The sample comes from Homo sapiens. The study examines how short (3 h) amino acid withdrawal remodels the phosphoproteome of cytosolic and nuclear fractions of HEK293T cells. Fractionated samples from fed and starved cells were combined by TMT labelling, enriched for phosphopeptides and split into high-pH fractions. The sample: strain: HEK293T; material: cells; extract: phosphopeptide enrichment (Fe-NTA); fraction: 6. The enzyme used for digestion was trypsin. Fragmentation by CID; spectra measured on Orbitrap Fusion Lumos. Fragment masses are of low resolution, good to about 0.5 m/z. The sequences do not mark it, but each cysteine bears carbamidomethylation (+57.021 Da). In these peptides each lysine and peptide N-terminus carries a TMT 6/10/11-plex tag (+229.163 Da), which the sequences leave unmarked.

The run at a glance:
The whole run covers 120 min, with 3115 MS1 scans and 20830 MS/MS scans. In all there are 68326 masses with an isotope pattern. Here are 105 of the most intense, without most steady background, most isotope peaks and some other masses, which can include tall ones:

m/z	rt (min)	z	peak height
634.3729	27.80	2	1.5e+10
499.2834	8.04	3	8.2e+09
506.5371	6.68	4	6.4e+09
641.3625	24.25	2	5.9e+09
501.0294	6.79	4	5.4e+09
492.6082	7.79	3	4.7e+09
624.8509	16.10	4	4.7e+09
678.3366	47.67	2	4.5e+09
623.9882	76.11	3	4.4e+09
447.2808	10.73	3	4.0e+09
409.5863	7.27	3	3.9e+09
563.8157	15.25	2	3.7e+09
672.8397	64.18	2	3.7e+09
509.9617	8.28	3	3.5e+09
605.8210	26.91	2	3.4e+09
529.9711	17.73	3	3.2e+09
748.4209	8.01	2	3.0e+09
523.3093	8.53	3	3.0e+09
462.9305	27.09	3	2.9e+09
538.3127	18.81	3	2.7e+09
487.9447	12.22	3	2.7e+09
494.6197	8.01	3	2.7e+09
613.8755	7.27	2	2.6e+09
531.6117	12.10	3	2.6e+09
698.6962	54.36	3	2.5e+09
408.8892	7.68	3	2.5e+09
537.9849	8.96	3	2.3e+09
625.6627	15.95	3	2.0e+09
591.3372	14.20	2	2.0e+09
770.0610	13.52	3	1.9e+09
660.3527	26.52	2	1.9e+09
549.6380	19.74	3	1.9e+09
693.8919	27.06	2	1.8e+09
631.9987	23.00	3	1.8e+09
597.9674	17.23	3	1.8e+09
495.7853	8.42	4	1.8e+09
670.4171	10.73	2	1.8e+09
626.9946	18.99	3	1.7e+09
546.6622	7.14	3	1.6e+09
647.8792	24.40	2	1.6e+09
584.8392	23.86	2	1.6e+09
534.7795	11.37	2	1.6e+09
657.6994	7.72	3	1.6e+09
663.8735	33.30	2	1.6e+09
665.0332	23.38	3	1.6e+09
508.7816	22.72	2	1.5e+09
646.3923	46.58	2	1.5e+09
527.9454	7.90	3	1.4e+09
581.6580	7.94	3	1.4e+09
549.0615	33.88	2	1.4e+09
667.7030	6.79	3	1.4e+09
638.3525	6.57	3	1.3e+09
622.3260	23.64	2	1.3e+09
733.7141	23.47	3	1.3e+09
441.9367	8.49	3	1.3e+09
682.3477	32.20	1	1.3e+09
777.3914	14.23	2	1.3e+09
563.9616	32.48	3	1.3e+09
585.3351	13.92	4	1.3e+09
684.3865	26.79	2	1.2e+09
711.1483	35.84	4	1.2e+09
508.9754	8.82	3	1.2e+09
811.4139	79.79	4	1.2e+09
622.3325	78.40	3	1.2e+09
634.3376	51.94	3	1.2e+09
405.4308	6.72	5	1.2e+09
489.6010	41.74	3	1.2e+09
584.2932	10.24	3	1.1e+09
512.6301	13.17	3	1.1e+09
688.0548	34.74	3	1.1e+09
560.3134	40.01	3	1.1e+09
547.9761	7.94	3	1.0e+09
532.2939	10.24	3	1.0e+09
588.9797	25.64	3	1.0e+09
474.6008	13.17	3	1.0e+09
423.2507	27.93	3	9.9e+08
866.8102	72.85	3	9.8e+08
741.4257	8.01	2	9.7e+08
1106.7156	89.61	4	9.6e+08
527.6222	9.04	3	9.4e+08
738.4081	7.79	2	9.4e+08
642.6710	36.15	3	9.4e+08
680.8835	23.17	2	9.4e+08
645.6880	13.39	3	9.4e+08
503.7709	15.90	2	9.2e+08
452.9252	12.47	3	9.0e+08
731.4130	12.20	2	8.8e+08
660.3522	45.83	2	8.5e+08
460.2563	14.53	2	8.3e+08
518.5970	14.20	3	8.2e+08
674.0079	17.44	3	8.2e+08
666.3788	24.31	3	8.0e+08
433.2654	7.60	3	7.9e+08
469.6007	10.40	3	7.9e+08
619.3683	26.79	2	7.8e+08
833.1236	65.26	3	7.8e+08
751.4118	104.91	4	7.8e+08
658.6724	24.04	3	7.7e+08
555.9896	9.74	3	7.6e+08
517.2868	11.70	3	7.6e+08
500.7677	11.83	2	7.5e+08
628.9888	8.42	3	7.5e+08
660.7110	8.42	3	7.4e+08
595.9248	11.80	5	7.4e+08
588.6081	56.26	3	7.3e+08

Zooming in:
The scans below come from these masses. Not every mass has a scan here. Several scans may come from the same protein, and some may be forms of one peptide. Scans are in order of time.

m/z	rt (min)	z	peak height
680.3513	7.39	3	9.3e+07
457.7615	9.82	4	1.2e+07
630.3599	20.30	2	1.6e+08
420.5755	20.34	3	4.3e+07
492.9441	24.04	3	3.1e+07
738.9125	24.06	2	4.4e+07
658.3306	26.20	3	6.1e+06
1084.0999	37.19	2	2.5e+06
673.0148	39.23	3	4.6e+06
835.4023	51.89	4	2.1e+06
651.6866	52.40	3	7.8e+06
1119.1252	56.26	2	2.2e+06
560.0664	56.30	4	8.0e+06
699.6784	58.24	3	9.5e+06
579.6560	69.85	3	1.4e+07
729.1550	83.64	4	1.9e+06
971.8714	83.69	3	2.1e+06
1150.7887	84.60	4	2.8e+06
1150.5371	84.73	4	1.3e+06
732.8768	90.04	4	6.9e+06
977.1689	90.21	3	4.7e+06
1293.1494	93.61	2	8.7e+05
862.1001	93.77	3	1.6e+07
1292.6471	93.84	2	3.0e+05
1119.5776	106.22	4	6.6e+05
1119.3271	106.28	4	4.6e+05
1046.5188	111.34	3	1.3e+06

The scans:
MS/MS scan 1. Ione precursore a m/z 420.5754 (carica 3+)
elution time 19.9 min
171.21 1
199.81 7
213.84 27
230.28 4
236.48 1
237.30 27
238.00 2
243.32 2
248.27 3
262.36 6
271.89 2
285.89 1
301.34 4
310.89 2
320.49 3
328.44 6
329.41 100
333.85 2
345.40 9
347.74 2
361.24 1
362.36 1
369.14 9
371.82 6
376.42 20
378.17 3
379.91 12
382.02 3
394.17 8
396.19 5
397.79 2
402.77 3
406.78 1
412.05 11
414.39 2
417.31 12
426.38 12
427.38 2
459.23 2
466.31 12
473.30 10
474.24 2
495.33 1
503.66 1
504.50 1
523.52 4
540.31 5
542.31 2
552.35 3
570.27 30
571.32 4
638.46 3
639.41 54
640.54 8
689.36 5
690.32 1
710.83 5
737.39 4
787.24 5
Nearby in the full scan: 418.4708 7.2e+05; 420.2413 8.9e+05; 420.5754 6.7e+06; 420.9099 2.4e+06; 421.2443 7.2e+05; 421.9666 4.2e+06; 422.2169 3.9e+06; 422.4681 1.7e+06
Assignment: VPPPS[Phospho]PK
Chance of being right: 0.99
Alternatives: -
Protein: ATPase family AAA domain-containing protein 5 (ATAD5, Q96QE3)
Interpreted peaks:
b2^2: 213.84
y2^2: 237.30
a1: 301.34
b4^2: 310.89
y4-H3PO4^2: 320.49
b1: 329.41
b5-H3PO4^2: 345.40
y4^2 or y5-H3PO4^2: 369.14
y1: 376.42
b6-H3PO4^2 or b5^2: 394.17
y6-H3PO4^2: 417.31
b2: 426.38
b2 13C: 427.38
y6^2: 466.31
y2: 473.30
y2 13C: 474.24
b3: 523.52
y3-H3PO4: 542.31
y4-H3PO4: 639.41
y4: 737.39

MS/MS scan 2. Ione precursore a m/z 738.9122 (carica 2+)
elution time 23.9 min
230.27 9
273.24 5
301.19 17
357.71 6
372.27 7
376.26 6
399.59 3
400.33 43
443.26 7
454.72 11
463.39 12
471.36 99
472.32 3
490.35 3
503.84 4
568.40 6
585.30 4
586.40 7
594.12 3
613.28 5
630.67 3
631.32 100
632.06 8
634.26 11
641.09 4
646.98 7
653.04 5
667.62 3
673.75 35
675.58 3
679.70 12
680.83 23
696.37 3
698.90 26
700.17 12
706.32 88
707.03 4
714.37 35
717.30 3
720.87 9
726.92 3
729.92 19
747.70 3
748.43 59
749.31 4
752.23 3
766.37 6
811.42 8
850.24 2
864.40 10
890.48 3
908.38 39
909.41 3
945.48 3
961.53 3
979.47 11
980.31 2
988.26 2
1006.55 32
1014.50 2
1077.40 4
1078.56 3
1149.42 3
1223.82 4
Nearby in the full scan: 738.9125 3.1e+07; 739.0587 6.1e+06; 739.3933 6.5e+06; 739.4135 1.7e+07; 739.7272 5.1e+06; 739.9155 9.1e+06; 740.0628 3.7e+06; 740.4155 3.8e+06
Assignment: AVAPPT[Phospho]PASK
Chance of being right: 0.99
Alternatives: -
Protein: Chromobox protein homolog 2 (CBX2, Q14781)
Interpreted peaks:
a1: 273.24
b1: 301.19
y5-H3PO4^2: 357.71
a2: 372.27
y1: 376.26
b2: 400.33
a3: 443.26
y2: 463.39
b3: 471.36
b3 13C: 472.32
y8-H3PO4^2: 490.35
y7^2: 503.84
b4: 568.40
y4: 631.32
y5-H3PO4: 714.37
parent-H2O^2: 729.92
b6-H3PO4: 748.43
b6-H3PO4 13C: 749.31
y6-H3PO4: 811.42
y8-H3PO4: 979.47
y8-H3PO4 13C: 980.31
y7: 1006.55
b8: 1014.50

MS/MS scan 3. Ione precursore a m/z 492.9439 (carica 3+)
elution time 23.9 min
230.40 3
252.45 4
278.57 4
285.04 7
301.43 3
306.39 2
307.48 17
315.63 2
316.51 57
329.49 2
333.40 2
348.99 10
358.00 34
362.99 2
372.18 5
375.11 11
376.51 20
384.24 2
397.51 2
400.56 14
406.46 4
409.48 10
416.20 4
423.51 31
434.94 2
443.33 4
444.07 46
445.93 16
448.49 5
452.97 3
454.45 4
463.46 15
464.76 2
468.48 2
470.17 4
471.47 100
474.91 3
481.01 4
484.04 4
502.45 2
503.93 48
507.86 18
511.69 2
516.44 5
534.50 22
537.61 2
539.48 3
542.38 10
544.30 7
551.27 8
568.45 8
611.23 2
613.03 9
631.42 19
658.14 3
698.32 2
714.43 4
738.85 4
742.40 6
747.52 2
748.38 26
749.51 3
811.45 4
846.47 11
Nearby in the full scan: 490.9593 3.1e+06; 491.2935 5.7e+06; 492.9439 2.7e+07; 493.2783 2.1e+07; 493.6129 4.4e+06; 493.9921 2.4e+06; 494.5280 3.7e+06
Same neutral mass as scan 2, at another charge and at about the same time. Shared peaks include scan 2's b1, b2, b3, b4, y1, y2, y4 and y7^2.
Assignment: AVAPPT[Phospho]PASK
Chance of being right: 0.99
Alternatives: -
Protein: Chromobox protein homolog 2 (CBX2, Q14781)
Interpreted peaks:
b1: 301.43
y4^2: 316.51
y5-H3PO4^2: 358.00
b6-H3PO4^2: 375.11
y1: 376.51
b2: 400.56
y6-H3PO4^2: 406.46
b7-H3PO4^2: 423.51
y2: 463.46
b3: 471.47
b9-H3PO4^2: 502.45
y7^2: 503.93
b8^2: 507.86
y3-H2O: 516.44
y3: 534.50
y8^2: 539.48
b9-H2O^2: 542.38
b9^2: 551.27
b4: 568.45
y4: 631.42
b6: 846.47

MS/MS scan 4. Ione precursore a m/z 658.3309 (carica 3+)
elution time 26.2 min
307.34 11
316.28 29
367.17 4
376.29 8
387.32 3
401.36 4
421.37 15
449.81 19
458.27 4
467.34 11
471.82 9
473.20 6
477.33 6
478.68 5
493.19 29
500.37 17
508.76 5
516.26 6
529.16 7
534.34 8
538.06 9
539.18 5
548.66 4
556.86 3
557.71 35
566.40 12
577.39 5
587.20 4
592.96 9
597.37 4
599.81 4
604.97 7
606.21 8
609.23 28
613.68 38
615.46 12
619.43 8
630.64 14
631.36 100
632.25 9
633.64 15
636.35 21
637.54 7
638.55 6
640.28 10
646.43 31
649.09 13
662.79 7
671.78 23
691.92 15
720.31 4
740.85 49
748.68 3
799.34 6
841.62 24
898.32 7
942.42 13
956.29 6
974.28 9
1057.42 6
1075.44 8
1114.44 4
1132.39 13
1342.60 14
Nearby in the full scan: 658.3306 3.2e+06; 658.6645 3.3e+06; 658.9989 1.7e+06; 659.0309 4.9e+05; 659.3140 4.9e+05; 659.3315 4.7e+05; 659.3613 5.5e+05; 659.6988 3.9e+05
Assignment: TNS[Phospho]M[Oxidation]GSATGPLPGTK
Chance of being right: 0.50
Alternatives: TNSM[Oxidation]GS[Phospho]ATGPLPGTK - 0.45
Too few site-determining ions to place the modification firmly.
Protein: Zinc finger protein 609 (ZNF609, O15014)
Interpreted peaks for the leading candidate:
y4^2: 316.28
y1: 376.29
y6^2: 421.37
y7^2: 449.81
y2: 477.33
b7-H2O^2: 478.68
y8^2: 500.37
y3-H2O: 516.26
b8-H2O^2: 529.16
y3: 534.34
b8^2: 538.06
b9-H2O^2: 557.71
b10-H3PO4^2: 566.40
b10-H2O^2: 606.21
b10^2: 615.46
y4: 631.36
y4 13C: 632.25
b11-H2O^2: 662.79
b11^2 or b12-H3PO4^2: 671.78
b12^2: 720.31
y6: 841.62
b7-H2O: 956.29
b7: 974.28
b8-H2O: 1057.42
b8: 1075.44
b9-H2O: 1114.44
b9: 1132.39
b11: 1342.60

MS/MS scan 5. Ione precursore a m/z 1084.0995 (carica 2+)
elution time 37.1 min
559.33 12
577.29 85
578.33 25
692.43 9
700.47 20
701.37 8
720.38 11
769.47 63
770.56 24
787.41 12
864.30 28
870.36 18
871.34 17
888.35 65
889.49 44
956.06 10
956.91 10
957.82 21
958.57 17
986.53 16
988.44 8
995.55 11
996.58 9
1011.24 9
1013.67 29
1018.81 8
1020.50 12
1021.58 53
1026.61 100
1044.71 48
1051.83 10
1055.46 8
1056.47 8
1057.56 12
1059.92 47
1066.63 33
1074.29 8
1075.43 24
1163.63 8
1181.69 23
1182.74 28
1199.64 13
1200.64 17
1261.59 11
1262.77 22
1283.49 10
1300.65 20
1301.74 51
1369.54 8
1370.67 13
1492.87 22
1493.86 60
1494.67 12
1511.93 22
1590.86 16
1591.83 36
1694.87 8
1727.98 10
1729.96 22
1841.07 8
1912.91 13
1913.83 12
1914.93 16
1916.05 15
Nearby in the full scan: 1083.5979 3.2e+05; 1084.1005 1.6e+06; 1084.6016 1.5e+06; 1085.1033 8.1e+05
Assignment: IKSPES[Phospho]VPVDSNK
Chance of being right: 0.65
Alternatives: IKS[Phospho]PESVPVDSNK - 0.35
Too few site-determining ions to place the modification firmly.
Protein: ATPase family AAA domain-containing protein 5 (ATAD5, Q96QE3)
Interpreted peaks for the leading candidate:
y3-H2O: 559.33
y3: 577.29
y3 13C: 578.33
y4: 692.43
b2: 700.47
b2 13C: 701.37
b3-H2O: 769.47
b3: 787.41
y6-H2O: 870.36
y6: 888.35
y6 13C: 889.49
b5-H2O: 995.55
b5: 1013.67
b6-NH3: 1163.63
b7-H3PO4: 1181.69
b7-H2O: 1261.59
b7-NH3: 1262.77
y9: 1283.49
y11-H3PO4: 1369.54
b10-H3PO4: 1492.87
b10: 1590.86

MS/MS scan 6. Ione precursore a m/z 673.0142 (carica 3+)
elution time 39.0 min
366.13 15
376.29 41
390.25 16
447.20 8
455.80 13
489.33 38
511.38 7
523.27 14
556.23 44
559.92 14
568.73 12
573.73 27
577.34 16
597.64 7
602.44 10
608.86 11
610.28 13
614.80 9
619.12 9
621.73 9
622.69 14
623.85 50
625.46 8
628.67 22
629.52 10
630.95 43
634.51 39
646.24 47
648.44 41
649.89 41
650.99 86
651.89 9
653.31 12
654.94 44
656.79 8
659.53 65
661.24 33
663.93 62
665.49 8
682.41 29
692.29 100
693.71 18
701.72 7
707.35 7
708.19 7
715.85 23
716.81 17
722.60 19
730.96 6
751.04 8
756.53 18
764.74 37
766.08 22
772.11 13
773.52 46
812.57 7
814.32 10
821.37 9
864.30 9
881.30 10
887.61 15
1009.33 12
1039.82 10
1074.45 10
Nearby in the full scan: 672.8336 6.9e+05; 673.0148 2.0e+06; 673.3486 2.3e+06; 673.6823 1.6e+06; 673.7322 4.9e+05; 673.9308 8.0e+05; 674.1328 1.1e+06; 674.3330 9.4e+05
Assignment: CPS[Phospho]PINEHNGLIK
Chance of being right: 0.99
Alternatives: -
Protein: Fibronectin type-III domain-containing protein 3A (FNDC3A, Q9Y2H6)
Interpreted peaks:
y1: 376.29
b1: 390.25
y6^2: 455.80
y2: 489.33
b3-H3PO4: 556.23
b8-H3PO4^2: 573.73
y8^2: 577.34
y3: 602.44
b8^2: 622.69
b9-H3PO4^2: 630.95
b4-H3PO4: 653.31
y4: 659.53
y10^2: 682.41
b10^2: 708.19
b11-H3PO4^2: 715.85
b11^2: 764.74
y11^2: 766.08
y5: 773.52
b12-H2O^2: 812.57
y12^2: 814.32
b12^2: 821.37
b5: 864.30
y7: 1039.82

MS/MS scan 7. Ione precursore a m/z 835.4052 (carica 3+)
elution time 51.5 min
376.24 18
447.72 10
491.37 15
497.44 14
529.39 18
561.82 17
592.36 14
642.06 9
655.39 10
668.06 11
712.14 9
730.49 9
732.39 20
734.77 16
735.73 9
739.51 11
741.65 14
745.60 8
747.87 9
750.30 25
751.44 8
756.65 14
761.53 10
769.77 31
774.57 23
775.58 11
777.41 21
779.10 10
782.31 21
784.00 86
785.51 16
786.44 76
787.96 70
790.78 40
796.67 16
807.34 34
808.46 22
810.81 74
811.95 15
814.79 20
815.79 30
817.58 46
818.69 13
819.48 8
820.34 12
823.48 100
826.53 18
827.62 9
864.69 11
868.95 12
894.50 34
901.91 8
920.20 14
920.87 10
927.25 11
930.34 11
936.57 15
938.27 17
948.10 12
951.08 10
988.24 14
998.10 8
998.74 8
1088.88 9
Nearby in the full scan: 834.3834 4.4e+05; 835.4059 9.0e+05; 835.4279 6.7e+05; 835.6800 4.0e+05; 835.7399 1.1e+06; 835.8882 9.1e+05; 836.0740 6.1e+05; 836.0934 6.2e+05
Assignment: QALLGDS[Phospho]GSQNWSTGTTDK
Chance of being right: 0.50
Alternatives: QALLGDSGS[Phospho]QNWSTGTTDK - 0.35
Too few site-determining ions to place the modification firmly.
Protein: Syntaxin-6 (STX6, O43752)
Interpreted peaks for the leading candidate:
y1: 376.24
y2: 491.37
y3: 592.36
b4: 655.39
b12-H3PO4^2: 734.77
y5: 750.30
y5 13C: 751.44
b12^2: 784.00
y7: 938.27

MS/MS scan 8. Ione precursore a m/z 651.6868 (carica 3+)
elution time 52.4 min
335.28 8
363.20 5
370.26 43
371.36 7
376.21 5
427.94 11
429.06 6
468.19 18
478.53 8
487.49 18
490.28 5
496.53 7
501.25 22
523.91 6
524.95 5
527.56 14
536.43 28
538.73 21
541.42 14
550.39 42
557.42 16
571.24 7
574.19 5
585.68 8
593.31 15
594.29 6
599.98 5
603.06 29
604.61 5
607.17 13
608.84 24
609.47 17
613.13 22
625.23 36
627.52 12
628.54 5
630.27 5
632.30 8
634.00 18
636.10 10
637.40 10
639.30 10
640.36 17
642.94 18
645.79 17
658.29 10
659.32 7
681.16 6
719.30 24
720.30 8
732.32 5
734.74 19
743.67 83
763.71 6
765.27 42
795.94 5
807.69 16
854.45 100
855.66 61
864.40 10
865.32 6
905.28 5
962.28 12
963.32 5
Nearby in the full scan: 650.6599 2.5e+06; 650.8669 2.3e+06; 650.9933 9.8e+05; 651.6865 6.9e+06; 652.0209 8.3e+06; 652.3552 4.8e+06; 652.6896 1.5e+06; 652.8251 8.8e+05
Assignment: AS[Phospho]PATPAGHPVSGLLLR
Chance of being right: 0.99
Alternatives: -
Protein: Fibrosin-1-like protein (FBRSL1, Q9HCM7)
Interpreted peaks:
b2-H3PO4: 370.26
b2-H3PO4 13C: 371.36
y8^2: 427.94
b2: 468.19
b9-H3PO4^2: 501.25
b9-H2O^2: 541.42
b9^2: 550.39
y12^2: 608.84
b4: 636.10
b5-H3PO4 or b11-H2O^2: 639.30
b12-H3PO4^2: 642.94
parent-H2O^3: 645.79
y6: 658.29
b5-H2O: 719.30
y15^2: 743.67
y8: 854.45
b8-H3PO4: 864.40
b8-H3PO4 13C: 865.32
b8: 962.28
b8 13C: 963.32

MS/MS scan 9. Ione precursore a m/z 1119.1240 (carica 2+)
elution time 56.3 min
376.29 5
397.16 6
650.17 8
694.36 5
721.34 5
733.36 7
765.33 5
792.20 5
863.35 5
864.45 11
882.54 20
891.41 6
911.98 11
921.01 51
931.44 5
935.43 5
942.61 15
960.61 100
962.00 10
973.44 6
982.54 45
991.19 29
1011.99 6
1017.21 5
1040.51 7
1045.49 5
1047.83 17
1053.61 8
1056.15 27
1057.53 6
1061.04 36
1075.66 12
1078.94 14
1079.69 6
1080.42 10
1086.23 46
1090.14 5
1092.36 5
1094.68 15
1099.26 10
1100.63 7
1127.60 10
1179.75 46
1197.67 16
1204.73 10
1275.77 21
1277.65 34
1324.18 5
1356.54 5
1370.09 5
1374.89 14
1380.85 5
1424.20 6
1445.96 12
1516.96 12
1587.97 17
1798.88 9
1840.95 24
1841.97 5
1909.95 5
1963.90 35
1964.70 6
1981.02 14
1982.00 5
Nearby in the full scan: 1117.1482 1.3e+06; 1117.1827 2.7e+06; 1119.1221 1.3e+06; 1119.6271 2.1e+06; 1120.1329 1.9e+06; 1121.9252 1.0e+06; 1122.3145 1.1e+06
Assignment: S[Phospho]PGVAAAVAEDGGLKK
Chance of being right: 0.99
Alternatives: -
Protein: DCN1-like protein 5 (DCUN1D5, Q9BTE7)
Interpreted peaks:
y1: 376.29
b1: 397.16
b4: 650.17
b6-H3PO4: 694.36
b5: 721.34
b7-H3PO4: 765.33
b7: 863.35
b8-H3PO4: 864.45
b15-H3PO4^2: 882.54
y15-H2O^2: 911.98
y15^2: 921.01
b9-H3PO4: 935.43
y5-H2O: 942.61
y5: 960.61
y6: 1075.66
b11-H3PO4: 1179.75
y7: 1204.73
y8: 1275.77
b11: 1277.65
y9: 1374.89
y10: 1445.96
y11: 1516.96
y12: 1587.97
y15: 1840.95
y15 13C: 1841.97

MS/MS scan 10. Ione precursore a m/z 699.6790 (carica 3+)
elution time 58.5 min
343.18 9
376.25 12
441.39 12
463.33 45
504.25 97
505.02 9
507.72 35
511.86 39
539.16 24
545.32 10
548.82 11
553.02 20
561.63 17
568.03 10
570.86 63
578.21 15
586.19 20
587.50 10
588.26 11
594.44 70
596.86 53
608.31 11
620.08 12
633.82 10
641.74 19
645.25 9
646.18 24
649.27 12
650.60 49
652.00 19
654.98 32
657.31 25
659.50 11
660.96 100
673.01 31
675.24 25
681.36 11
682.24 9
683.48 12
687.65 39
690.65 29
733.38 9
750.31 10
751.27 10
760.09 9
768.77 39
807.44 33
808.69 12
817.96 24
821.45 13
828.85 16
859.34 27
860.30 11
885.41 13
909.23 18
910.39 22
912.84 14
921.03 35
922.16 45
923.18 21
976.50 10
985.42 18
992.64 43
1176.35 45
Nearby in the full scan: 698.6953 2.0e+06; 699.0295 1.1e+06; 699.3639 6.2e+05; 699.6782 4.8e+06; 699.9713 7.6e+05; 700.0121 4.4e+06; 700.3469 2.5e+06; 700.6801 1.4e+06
Assignment: none found

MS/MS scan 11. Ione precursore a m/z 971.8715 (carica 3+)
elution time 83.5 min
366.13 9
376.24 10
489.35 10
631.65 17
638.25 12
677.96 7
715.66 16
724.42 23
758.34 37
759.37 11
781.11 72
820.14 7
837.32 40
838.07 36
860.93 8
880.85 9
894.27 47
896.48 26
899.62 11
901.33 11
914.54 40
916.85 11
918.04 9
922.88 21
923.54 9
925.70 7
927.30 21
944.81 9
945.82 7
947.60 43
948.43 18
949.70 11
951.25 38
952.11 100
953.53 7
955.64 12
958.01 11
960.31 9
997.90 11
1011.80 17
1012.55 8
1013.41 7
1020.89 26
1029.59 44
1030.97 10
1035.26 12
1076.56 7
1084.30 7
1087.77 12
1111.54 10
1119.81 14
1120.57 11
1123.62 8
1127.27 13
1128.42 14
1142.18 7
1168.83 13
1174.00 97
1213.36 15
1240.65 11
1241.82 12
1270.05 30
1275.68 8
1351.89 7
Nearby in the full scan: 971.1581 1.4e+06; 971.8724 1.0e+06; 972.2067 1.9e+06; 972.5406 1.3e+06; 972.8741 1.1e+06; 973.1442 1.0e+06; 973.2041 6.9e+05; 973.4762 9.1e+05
Assignment: KLSETEDSVIIIDSS[Phospho]PTALK
Chance of being right: 0.90
Alternatives: KLSETEDSVIIIDS[Phospho]SPTALK - 0.05
Too few site-determining ions to place the modification firmly.
Protein: ATPase family AAA domain-containing protein 5 (ATAD5, Q96QE3)
Interpreted peaks for the leading candidate:
y1: 376.24
y2: 489.35
b7^2: 631.65
b9^2: 724.42
y5: 758.34
y5 13C: 759.37
b10^2: 781.11
b11^2: 837.32
b12^2: 894.27
b4-NH3: 899.62
y7-H3PO4: 914.54
y6: 925.70
y8-H3PO4 or b15-H3PO4^2: 1029.59
b16^2: 1127.27
b17-H2O^2: 1168.83
b18^2: 1213.36
y9: 1240.65
b19^2: 1270.05

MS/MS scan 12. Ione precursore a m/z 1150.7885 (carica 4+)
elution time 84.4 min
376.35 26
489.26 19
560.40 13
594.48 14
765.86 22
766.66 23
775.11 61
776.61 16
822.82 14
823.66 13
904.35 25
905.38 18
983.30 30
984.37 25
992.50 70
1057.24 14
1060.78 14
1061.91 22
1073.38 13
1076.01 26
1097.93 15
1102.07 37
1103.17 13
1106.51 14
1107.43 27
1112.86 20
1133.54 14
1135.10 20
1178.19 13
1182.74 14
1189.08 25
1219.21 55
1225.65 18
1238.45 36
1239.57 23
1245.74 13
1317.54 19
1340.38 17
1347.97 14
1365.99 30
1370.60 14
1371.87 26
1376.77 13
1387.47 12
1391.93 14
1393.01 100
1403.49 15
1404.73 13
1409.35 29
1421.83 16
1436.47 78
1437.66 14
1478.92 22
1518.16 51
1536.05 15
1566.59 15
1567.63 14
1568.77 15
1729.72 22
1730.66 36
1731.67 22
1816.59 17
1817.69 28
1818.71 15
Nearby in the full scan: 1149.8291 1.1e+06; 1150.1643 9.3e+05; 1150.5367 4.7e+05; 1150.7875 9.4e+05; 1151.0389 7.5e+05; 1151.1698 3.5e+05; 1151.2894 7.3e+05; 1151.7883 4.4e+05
Assignment: DSPYYQGFESYYSPSYAQSS[Phospho]PGALNPSSQAGVESQALK via the M+1 peak
Chance of being right: 0.35
Alternatives: DSPYYQGFESYYS[Phospho]PSYAQSSPGALNPSSQAGVESQALK via the M+1 peak - 0.15; DSPYYQGFESYYSPSYAQSS[Phospho]PGALN[Deamidated]PSSQAGVESQALK - 0.10; DSPYYQGFESYYSPS[Phospho]YAQSSPGALNPSSQAGVESQALK via the M+1 peak - 0.10
Protein: Zinc finger protein 609 (ZNF609, O15014), if the peptide is right
Interpreted peaks for the leading candidate:
y1: 376.35
y2: 489.26
y3: 560.40
y13^2: 765.86
y5: 775.11
y14^2: 822.82
y6: 904.35
y6 13C: 905.38
b6: 983.30
y18^2: 992.50
y19^2: 1076.01
b19^2: 1225.65
y25^2: 1391.93
b10: 1403.49
b23^2: 1421.83
b11: 1566.59
b11 13C: 1567.63
b12: 1729.72
b13: 1816.59

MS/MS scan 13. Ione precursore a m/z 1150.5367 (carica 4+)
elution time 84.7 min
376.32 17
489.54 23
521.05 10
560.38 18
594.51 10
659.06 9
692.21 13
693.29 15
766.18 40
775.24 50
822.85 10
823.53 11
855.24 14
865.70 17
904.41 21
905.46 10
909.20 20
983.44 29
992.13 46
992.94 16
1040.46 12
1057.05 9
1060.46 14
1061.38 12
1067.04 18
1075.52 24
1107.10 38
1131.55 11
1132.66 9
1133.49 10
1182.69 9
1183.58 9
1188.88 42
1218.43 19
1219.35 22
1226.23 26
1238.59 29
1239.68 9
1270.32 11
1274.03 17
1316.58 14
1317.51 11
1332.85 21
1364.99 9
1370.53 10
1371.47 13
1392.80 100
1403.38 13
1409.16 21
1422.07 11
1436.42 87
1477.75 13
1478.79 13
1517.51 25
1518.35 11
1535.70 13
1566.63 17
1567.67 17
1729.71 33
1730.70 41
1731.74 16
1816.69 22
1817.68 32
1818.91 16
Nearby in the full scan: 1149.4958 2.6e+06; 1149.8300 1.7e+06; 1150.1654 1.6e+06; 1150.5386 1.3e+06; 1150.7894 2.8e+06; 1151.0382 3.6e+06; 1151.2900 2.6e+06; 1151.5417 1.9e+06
Assignment: DSPYYQGFESYYSPSYAQSS[Phospho]PGALNPSSQAGVESQALK
Chance of being right: 0.70
Alternatives: DSPYYQGFESYYSPS[Phospho]YAQSSPGALNPSSQAGVESQALK - 0.10; DSPYYQGFESYYSPSYAQS[Phospho]SPGALNPSSQAGVESQALK - 0.10; DSPYYQGFESYYS[Phospho]PSYAQSSPGALNPSSQAGVESQALK - 0.05
Too few site-determining ions to place the modification firmly.
Protein: Zinc finger protein 609 (ZNF609, O15014)
Interpreted peaks for the leading candidate:
y1: 376.32
y2: 489.54
y3: 560.38
b4: 692.21
y13^2: 766.18
y5: 775.24
y14^2: 822.85
b5: 855.24
y6: 904.41
y6 13C: 905.46
b6: 983.44
y18^2: 992.13
b7: 1040.46
y8: 1060.46
y8 13C: 1061.38
y19^2: 1075.52
y9: 1131.55
y9 13C: 1132.66
y22^2: 1218.43
b9: 1316.58
b9 13C: 1317.51
b23^2: 1422.07
y27^2: 1517.51
b11: 1566.63
b11 13C: 1567.67
b12: 1729.71
b13: 1816.69

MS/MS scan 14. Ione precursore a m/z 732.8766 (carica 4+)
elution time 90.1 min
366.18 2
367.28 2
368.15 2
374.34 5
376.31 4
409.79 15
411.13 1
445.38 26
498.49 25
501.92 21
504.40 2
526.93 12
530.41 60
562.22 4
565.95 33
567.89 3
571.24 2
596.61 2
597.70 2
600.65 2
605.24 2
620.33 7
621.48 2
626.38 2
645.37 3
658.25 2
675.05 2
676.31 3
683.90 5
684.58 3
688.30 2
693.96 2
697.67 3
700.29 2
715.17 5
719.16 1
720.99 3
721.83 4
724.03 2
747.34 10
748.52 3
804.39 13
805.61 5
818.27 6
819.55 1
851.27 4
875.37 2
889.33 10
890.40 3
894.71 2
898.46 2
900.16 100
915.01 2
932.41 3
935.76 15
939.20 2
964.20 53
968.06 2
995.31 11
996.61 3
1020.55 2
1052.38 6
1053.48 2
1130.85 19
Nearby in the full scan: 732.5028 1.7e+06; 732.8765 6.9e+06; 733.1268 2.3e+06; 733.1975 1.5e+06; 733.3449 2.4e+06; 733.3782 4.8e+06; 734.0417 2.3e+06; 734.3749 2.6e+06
Assignment: T[Phospho]PPAAAALGAPPPLVTAAGPPT[Phospho]PPGPPR
Chance of being right: 0.99
Alternatives: -
Protein: Fibrosin-1-like protein (FBRSL1, Q9HCM7)
Interpreted peaks:
b6^2: 409.79
b7^2: 445.38
y9^2: 498.49
b8^2: 501.92
y10^2: 526.93
b9^2: 530.41
b10^2: 565.95
y6: 620.33
y6 13C: 621.48
b4-H2O: 658.25
b4: 676.31
y14^2: 697.67
b5: 747.34
b5 13C: 748.52
b6: 818.27
b7: 889.33
b7 13C: 890.40
y18^2: 900.16
y19^2: 935.76
y20^2: 964.20
y9: 995.31
y21^2: 1020.55
y10: 1052.38
y10 13C: 1053.48

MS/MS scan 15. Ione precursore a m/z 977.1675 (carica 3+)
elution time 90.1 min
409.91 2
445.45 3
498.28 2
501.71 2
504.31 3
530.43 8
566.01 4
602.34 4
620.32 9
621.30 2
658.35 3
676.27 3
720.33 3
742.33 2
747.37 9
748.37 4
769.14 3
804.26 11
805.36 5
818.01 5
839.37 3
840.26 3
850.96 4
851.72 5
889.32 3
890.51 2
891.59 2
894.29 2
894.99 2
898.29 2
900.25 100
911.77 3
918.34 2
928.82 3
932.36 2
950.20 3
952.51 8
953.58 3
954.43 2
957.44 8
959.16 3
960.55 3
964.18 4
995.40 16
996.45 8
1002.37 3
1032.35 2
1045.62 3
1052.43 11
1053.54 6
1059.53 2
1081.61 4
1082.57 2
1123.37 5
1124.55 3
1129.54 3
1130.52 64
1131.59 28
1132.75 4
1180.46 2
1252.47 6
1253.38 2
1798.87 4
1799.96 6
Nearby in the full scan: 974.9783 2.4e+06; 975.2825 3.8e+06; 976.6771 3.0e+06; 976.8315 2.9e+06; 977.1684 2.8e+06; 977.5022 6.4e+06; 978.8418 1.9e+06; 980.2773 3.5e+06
Assignment: T[Phospho]PPAAAALGAPPPLVTAAGPPT[Phospho]PPGPPR via the M+1 peak
Chance of being right: 0.99
Alternatives: -
Protein: Fibrosin-1-like protein (FBRSL1, Q9HCM7)
Interpreted peaks:
y9^2: 498.28
b9^2: 530.43
y6-H2O: 602.34
y6: 620.32
y6 13C: 621.30
b4-H2O: 658.35
b4: 676.27
b6-H3PO4: 720.33
b5: 747.37
b5 13C: 748.37
y18-H3PO4^2: 850.96
b7: 889.32
b7 13C: 890.51
y8: 898.29
y18^2: 900.25
y10-H3PO4: 954.43
y20^2: 964.18
y9: 995.40
y9 13C: 996.45
b8: 1002.37
y10: 1052.43
y10 13C: 1053.54
b9: 1059.53
y11: 1123.37
y11 13C: 1124.55
b11-H3PO4: 1129.54
b10: 1130.52
b10 13C: 1131.59
y18: 1798.87

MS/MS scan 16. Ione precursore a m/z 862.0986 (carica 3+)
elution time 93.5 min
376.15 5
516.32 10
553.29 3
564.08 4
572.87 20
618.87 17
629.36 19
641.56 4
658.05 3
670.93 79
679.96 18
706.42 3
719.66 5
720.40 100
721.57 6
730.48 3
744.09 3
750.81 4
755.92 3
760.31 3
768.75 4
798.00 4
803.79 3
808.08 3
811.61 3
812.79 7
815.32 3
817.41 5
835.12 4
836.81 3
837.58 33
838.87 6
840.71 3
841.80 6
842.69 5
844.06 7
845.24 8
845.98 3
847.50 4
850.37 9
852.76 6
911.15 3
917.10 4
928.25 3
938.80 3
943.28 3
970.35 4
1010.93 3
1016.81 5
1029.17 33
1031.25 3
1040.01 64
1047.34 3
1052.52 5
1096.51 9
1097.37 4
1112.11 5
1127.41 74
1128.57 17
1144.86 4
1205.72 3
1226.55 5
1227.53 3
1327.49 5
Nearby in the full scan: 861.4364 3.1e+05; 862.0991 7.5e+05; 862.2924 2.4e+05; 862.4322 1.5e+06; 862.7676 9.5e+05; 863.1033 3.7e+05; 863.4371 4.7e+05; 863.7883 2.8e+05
Assignment: HSLYTAELITVPFDSES[Phospho]PIR
Chance of being right: 0.80
Alternatives: HSLYTAELITVPFDS[Phospho]ESPIR - 0.15
Too few site-determining ions to place the modification firmly.
Protein: ATPase family AAA domain-containing protein 5 (ATAD5, Q96QE3)
Interpreted peaks for the leading candidate:
b7^2: 516.32
b8^2: 572.87
b9^2: 629.36
b10-H2O^2: 670.93
b10^2: 679.96
b11-H2O^2 or y12^2: 720.40
b4: 730.48
y9: 1127.41
y9 13C: 1128.57
b19^2: 1205.72
y10: 1226.55
y10 13C: 1227.53
y11: 1327.49

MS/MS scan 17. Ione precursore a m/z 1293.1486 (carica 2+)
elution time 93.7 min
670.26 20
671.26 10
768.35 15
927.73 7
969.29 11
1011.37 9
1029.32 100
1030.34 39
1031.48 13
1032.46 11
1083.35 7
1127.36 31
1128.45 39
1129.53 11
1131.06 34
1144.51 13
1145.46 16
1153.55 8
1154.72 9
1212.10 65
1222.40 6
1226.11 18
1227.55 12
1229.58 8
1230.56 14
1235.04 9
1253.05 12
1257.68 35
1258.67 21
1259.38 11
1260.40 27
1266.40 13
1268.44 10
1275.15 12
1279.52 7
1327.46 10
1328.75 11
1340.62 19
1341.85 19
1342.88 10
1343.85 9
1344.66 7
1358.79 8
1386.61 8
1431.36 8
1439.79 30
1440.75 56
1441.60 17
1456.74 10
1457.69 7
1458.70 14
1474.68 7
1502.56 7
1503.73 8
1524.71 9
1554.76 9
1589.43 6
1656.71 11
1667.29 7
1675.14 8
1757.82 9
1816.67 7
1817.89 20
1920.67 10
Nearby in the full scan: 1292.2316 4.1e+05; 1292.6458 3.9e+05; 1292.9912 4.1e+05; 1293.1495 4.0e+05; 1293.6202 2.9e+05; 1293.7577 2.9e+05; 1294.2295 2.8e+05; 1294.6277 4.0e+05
Assignment: HSLYTAELITVPFDSES[Phospho]PIR via the M+1 peak
Chance of being right: 0.75
Alternatives: HSLYTAELITVPFDS[Phospho]ESPIR via the M+1 peak - 0.15
Too few site-determining ions to place the modification firmly.
Protein: ATPase family AAA domain-containing protein 5 (ATAD5, Q96QE3)
Interpreted peaks for the leading candidate:
y6-H3PO4: 670.26
y6-H3PO4 13C: 671.26
y6: 768.35
y16^2: 927.73
y9-H3PO4: 1029.32
y9: 1127.36
y10-H3PO4: 1128.45
y10-H3PO4 13C: 1129.53
b8: 1144.51
y11-H3PO4 or a9: 1229.58
b9: 1257.68
b9 13C: 1258.67
y11: 1327.46
b10-H2O: 1340.62
b10: 1358.79
b11-H2O: 1439.79
y12: 1440.75
y12 13C: 1441.60
b12: 1554.76
b14: 1816.67

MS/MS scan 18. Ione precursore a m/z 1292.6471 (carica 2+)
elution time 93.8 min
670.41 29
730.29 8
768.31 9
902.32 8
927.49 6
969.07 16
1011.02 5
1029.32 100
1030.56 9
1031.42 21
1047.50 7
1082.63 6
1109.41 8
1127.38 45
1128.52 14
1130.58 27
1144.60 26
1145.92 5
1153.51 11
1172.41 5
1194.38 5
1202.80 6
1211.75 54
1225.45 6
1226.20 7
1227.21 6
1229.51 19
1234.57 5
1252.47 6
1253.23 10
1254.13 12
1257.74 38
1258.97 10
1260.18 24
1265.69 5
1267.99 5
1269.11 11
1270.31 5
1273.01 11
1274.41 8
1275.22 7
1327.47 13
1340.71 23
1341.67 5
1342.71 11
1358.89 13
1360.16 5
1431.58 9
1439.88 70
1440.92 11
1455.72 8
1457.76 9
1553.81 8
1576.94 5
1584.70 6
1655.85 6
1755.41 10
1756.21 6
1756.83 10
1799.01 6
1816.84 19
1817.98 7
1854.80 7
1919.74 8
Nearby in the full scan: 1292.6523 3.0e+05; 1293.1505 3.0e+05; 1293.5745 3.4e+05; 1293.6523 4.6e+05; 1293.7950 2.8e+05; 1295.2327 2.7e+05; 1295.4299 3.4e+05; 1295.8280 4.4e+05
Assignment: HSLYTAELITVPFDSES[Phospho]PIR
Chance of being right: 0.85
Alternatives: HSLYTAELITVPFDS[Phospho]ESPIR - 0.15
Too few site-determining ions to place the modification firmly.
Protein: ATPase family AAA domain-containing protein 5 (ATAD5, Q96QE3)
Interpreted peaks for the leading candidate:
y6-H3PO4: 670.41
b4: 730.29
y6: 768.31
b6: 902.32
y9-H3PO4: 1029.32
b7: 1031.42
y9: 1127.38
b8: 1144.60
y11-H3PO4: 1229.51
b9: 1257.74
y11: 1327.47
b10-H2O: 1340.71
b10-H2O 13C: 1341.67
y12-H3PO4: 1342.71
b10: 1358.89
b11-H2O: 1439.88
b11-H2O 13C: 1440.92
y13-H3PO4: 1455.72
b11: 1457.76
y13: 1553.81
y14-H3PO4: 1584.70
y15-H3PO4: 1655.85
y16-H3PO4: 1756.83
b14-H2O: 1799.01
b14: 1816.84
b14 13C: 1817.98
y16: 1854.80
y17-H3PO4: 1919.74

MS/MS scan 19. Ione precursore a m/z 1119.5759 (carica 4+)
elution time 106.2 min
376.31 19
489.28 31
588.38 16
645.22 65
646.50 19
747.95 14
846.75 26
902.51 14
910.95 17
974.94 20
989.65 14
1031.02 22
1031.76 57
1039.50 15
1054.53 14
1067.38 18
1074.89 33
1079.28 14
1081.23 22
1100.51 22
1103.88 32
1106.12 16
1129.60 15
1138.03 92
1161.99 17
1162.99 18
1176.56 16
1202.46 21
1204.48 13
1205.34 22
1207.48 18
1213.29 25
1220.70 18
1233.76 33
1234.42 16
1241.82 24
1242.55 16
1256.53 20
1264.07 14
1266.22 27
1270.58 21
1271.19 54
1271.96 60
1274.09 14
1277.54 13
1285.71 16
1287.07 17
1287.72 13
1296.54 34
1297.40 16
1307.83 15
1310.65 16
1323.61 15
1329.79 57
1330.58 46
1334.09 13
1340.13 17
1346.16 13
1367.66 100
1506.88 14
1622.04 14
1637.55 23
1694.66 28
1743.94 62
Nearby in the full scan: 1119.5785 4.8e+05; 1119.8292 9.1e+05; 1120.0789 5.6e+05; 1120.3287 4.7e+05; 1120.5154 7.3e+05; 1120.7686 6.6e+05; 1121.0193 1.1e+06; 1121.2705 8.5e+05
Assignment: ANS[Phospho]HFIEEQQAQQQLIVEQQDEQLELVSGSIGVLK via the M+1 peak
Chance of being right: 0.65
Alternatives: AN[Deamidated]S[Phospho]HFIEEQQAQQQLIVEQQDEQLELVSGSIGVLK - 0.10
Deamidation and a 13C precursor both add about 1 Da.
Protein: Syntaxin-6 (STX6, O43752), if the peptide is right
Interpreted peaks for the leading candidate:
y1: 376.31
y2: 489.28
y3: 588.38
y4: 645.22
b12^2: 846.75
y7: 902.51
b13^2: 910.95
b14^2: 974.94
y8: 989.65
b15^2: 1031.76
b17^2: 1138.03
b18^2: 1202.46
y20^2: 1207.48
y21^2: 1264.07
b19^2: 1266.22
b20^2: 1329.79
b25^2: 1637.55
b27-H3PO4^2: 1694.66

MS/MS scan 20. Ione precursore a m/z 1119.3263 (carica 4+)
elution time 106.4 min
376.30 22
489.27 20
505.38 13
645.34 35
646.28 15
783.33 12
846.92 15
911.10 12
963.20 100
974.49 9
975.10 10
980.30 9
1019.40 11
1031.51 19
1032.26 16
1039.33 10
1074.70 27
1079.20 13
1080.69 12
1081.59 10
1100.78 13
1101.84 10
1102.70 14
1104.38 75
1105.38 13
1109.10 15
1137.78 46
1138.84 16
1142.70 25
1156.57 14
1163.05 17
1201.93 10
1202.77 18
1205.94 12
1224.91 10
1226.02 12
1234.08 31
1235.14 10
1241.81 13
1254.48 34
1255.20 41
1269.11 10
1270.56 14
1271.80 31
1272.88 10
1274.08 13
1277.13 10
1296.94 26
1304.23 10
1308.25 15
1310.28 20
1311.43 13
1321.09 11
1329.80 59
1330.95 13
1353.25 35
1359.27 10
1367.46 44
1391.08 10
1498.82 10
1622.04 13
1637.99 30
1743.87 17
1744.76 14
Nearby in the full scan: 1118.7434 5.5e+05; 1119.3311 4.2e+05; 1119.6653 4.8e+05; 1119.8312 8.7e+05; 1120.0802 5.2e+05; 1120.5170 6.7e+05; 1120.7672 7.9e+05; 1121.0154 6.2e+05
Assignment: ANS[Phospho]HFIEEQQAQQQLIVEQQDEQLELVSGSIGVLK
Chance of being right: 0.85
Alternatives: -
Protein: Syntaxin-6 (STX6, O43752)
Interpreted peaks:
y1: 376.30
y2: 489.27
y4: 645.34
y4 13C: 646.28
b12^2: 846.92
b13^2: 911.10
b14^2: 975.10
b15^2: 1031.51
b16-H3PO4^2: 1039.33
b17^2: 1137.78
b18^2 or y10: 1201.93
b20-H2O^2: 1321.09
b20^2: 1329.80

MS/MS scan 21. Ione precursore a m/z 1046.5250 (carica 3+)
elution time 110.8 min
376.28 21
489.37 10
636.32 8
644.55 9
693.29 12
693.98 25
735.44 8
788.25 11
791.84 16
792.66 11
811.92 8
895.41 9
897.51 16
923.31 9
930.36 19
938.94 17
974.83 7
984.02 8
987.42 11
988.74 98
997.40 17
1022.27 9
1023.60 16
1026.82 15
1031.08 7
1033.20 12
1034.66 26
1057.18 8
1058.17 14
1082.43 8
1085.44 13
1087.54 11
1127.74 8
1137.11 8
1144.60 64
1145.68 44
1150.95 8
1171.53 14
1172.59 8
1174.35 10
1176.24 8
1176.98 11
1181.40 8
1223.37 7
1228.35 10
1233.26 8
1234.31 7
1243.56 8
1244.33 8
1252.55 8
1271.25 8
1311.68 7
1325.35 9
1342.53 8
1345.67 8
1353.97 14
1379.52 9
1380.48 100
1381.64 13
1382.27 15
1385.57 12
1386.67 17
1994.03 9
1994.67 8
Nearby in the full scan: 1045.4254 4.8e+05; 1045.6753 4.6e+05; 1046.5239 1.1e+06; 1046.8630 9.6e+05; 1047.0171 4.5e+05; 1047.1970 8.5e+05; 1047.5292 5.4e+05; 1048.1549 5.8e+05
Assignment: DNVTEAAQLNDS[Phospho]IITVSYEEFLK
Chance of being right: 0.90
Alternatives: -
Protein: ATPase family AAA domain-containing protein 5 (ATAD5, Q96QE3)
Interpreted peaks:
y1: 376.28
y2: 489.37
y3: 636.32
b12-H3PO4^2: 735.44
b5: 788.25
b13-H3PO4^2: 791.84
b14^2: 897.51
b7: 930.36
b15-H2O^2: 938.94
y14-H2O^2: 974.83
y14^2: 984.02
b16-H2O^2: 988.74
b16^2: 997.40
y7: 1144.60
y7 13C: 1145.68
b9: 1171.53
b9 13C: 1172.59
y8: 1243.56
b21^2: 1325.35
b16: 1994.03

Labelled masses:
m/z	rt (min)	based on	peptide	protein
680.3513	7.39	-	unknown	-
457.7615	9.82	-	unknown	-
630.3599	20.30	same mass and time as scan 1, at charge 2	VPPPS[Phospho]PK	ATAD5
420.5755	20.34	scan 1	VPPPS[Phospho]PK	ATAD5
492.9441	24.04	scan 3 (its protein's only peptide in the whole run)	AVAPPT[Phospho]PASK	CBX2 (rests on one peptide)
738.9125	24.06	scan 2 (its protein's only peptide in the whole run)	AVAPPT[Phospho]PASK	CBX2 (rests on one peptide)
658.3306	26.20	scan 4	TNS[Phospho]M[Oxidation]GSATGPLPGTK (site uncertain)	ZNF609
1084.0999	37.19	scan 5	IKSPES[Phospho]VPVDSNK (site uncertain)	ATAD5
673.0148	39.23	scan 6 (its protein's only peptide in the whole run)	CPS[Phospho]PINEHNGLIK	FNDC3A (rests on one peptide)
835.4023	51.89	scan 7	QALLGDS[Phospho]GSQNWSTGTTDK (site uncertain)	STX6
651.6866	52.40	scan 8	AS[Phospho]PATPAGHPVSGLLLR	FBRSL1
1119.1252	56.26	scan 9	S[Phospho]PGVAAAVAEDGGLKK	DCUN1D5
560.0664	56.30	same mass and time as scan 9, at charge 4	S[Phospho]PGVAAAVAEDGGLKK	DCUN1D5
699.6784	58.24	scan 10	unknown	-
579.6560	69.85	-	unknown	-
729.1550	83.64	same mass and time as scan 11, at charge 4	KLSETEDSVIIIDSS[Phospho]PTALK (site uncertain)	ATAD5
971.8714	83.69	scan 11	KLSETEDSVIIIDSS[Phospho]PTALK (site uncertain)	ATAD5
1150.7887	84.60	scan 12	DSPYYQGFESYYSPSYAQSS[Phospho]PGALNPSSQAGVESQALK via the M+1 peak (only a guess)	ZNF609, if the peptide is right
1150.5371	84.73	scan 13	DSPYYQGFESYYSPSYAQSS[Phospho]PGALNPSSQAGVESQALK (site uncertain)	ZNF609
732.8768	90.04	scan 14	T[Phospho]PPAAAALGAPPPLVTAAGPPT[Phospho]PPGPPR	FBRSL1
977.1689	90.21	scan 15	T[Phospho]PPAAAALGAPPPLVTAAGPPT[Phospho]PPGPPR via the M+1 peak	FBRSL1
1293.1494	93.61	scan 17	HSLYTAELITVPFDSES[Phospho]PIR via the M+1 peak (site uncertain)	ATAD5
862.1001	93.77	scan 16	HSLYTAELITVPFDSES[Phospho]PIR (site uncertain)	ATAD5
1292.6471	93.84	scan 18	HSLYTAELITVPFDSES[Phospho]PIR (site uncertain)	ATAD5
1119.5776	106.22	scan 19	ANS[Phospho]HFIEEQQAQQQLIVEQQDEQLELVSGSIGVLK via the M+1 peak (uncertain)	STX6, if the peptide is right
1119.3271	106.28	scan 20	ANS[Phospho]HFIEEQQAQQQLIVEQQDEQLELVSGSIGVLK	STX6
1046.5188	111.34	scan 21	DNVTEAAQLNDS[Phospho]IITVSYEEFLK	ATAD5

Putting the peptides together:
- Scans 1, 5, 11, 16, 17, 18 and 21: 5 peptides of ATPase family AAA domain-containing protein 5 (ATAD5, Q96QE3). These scans cover residues 84-96, 250-272, 637-656, 742-761 and 1218-1224 of its 1844 residues.
- Scans 4 and 13: 2 peptides of Zinc finger protein 609 (ZNF609, O15014). These scans cover residues 465-479 and 888-925 of its 1411 residues. Scan 12 may belong here too.
- Scans 7 and 20: 2 peptides of Syntaxin-6 (STX6, O43752). These scans cover residues 121-139 and 150-184 of its 255 residues. Scan 19 may belong here too.
- Scans 8, 14 and 15: 2 peptides of Fibrosin-1-like protein (FBRSL1, Q9HCM7). These scans cover residues 789-805 and 989-1016 of its 1045 residues.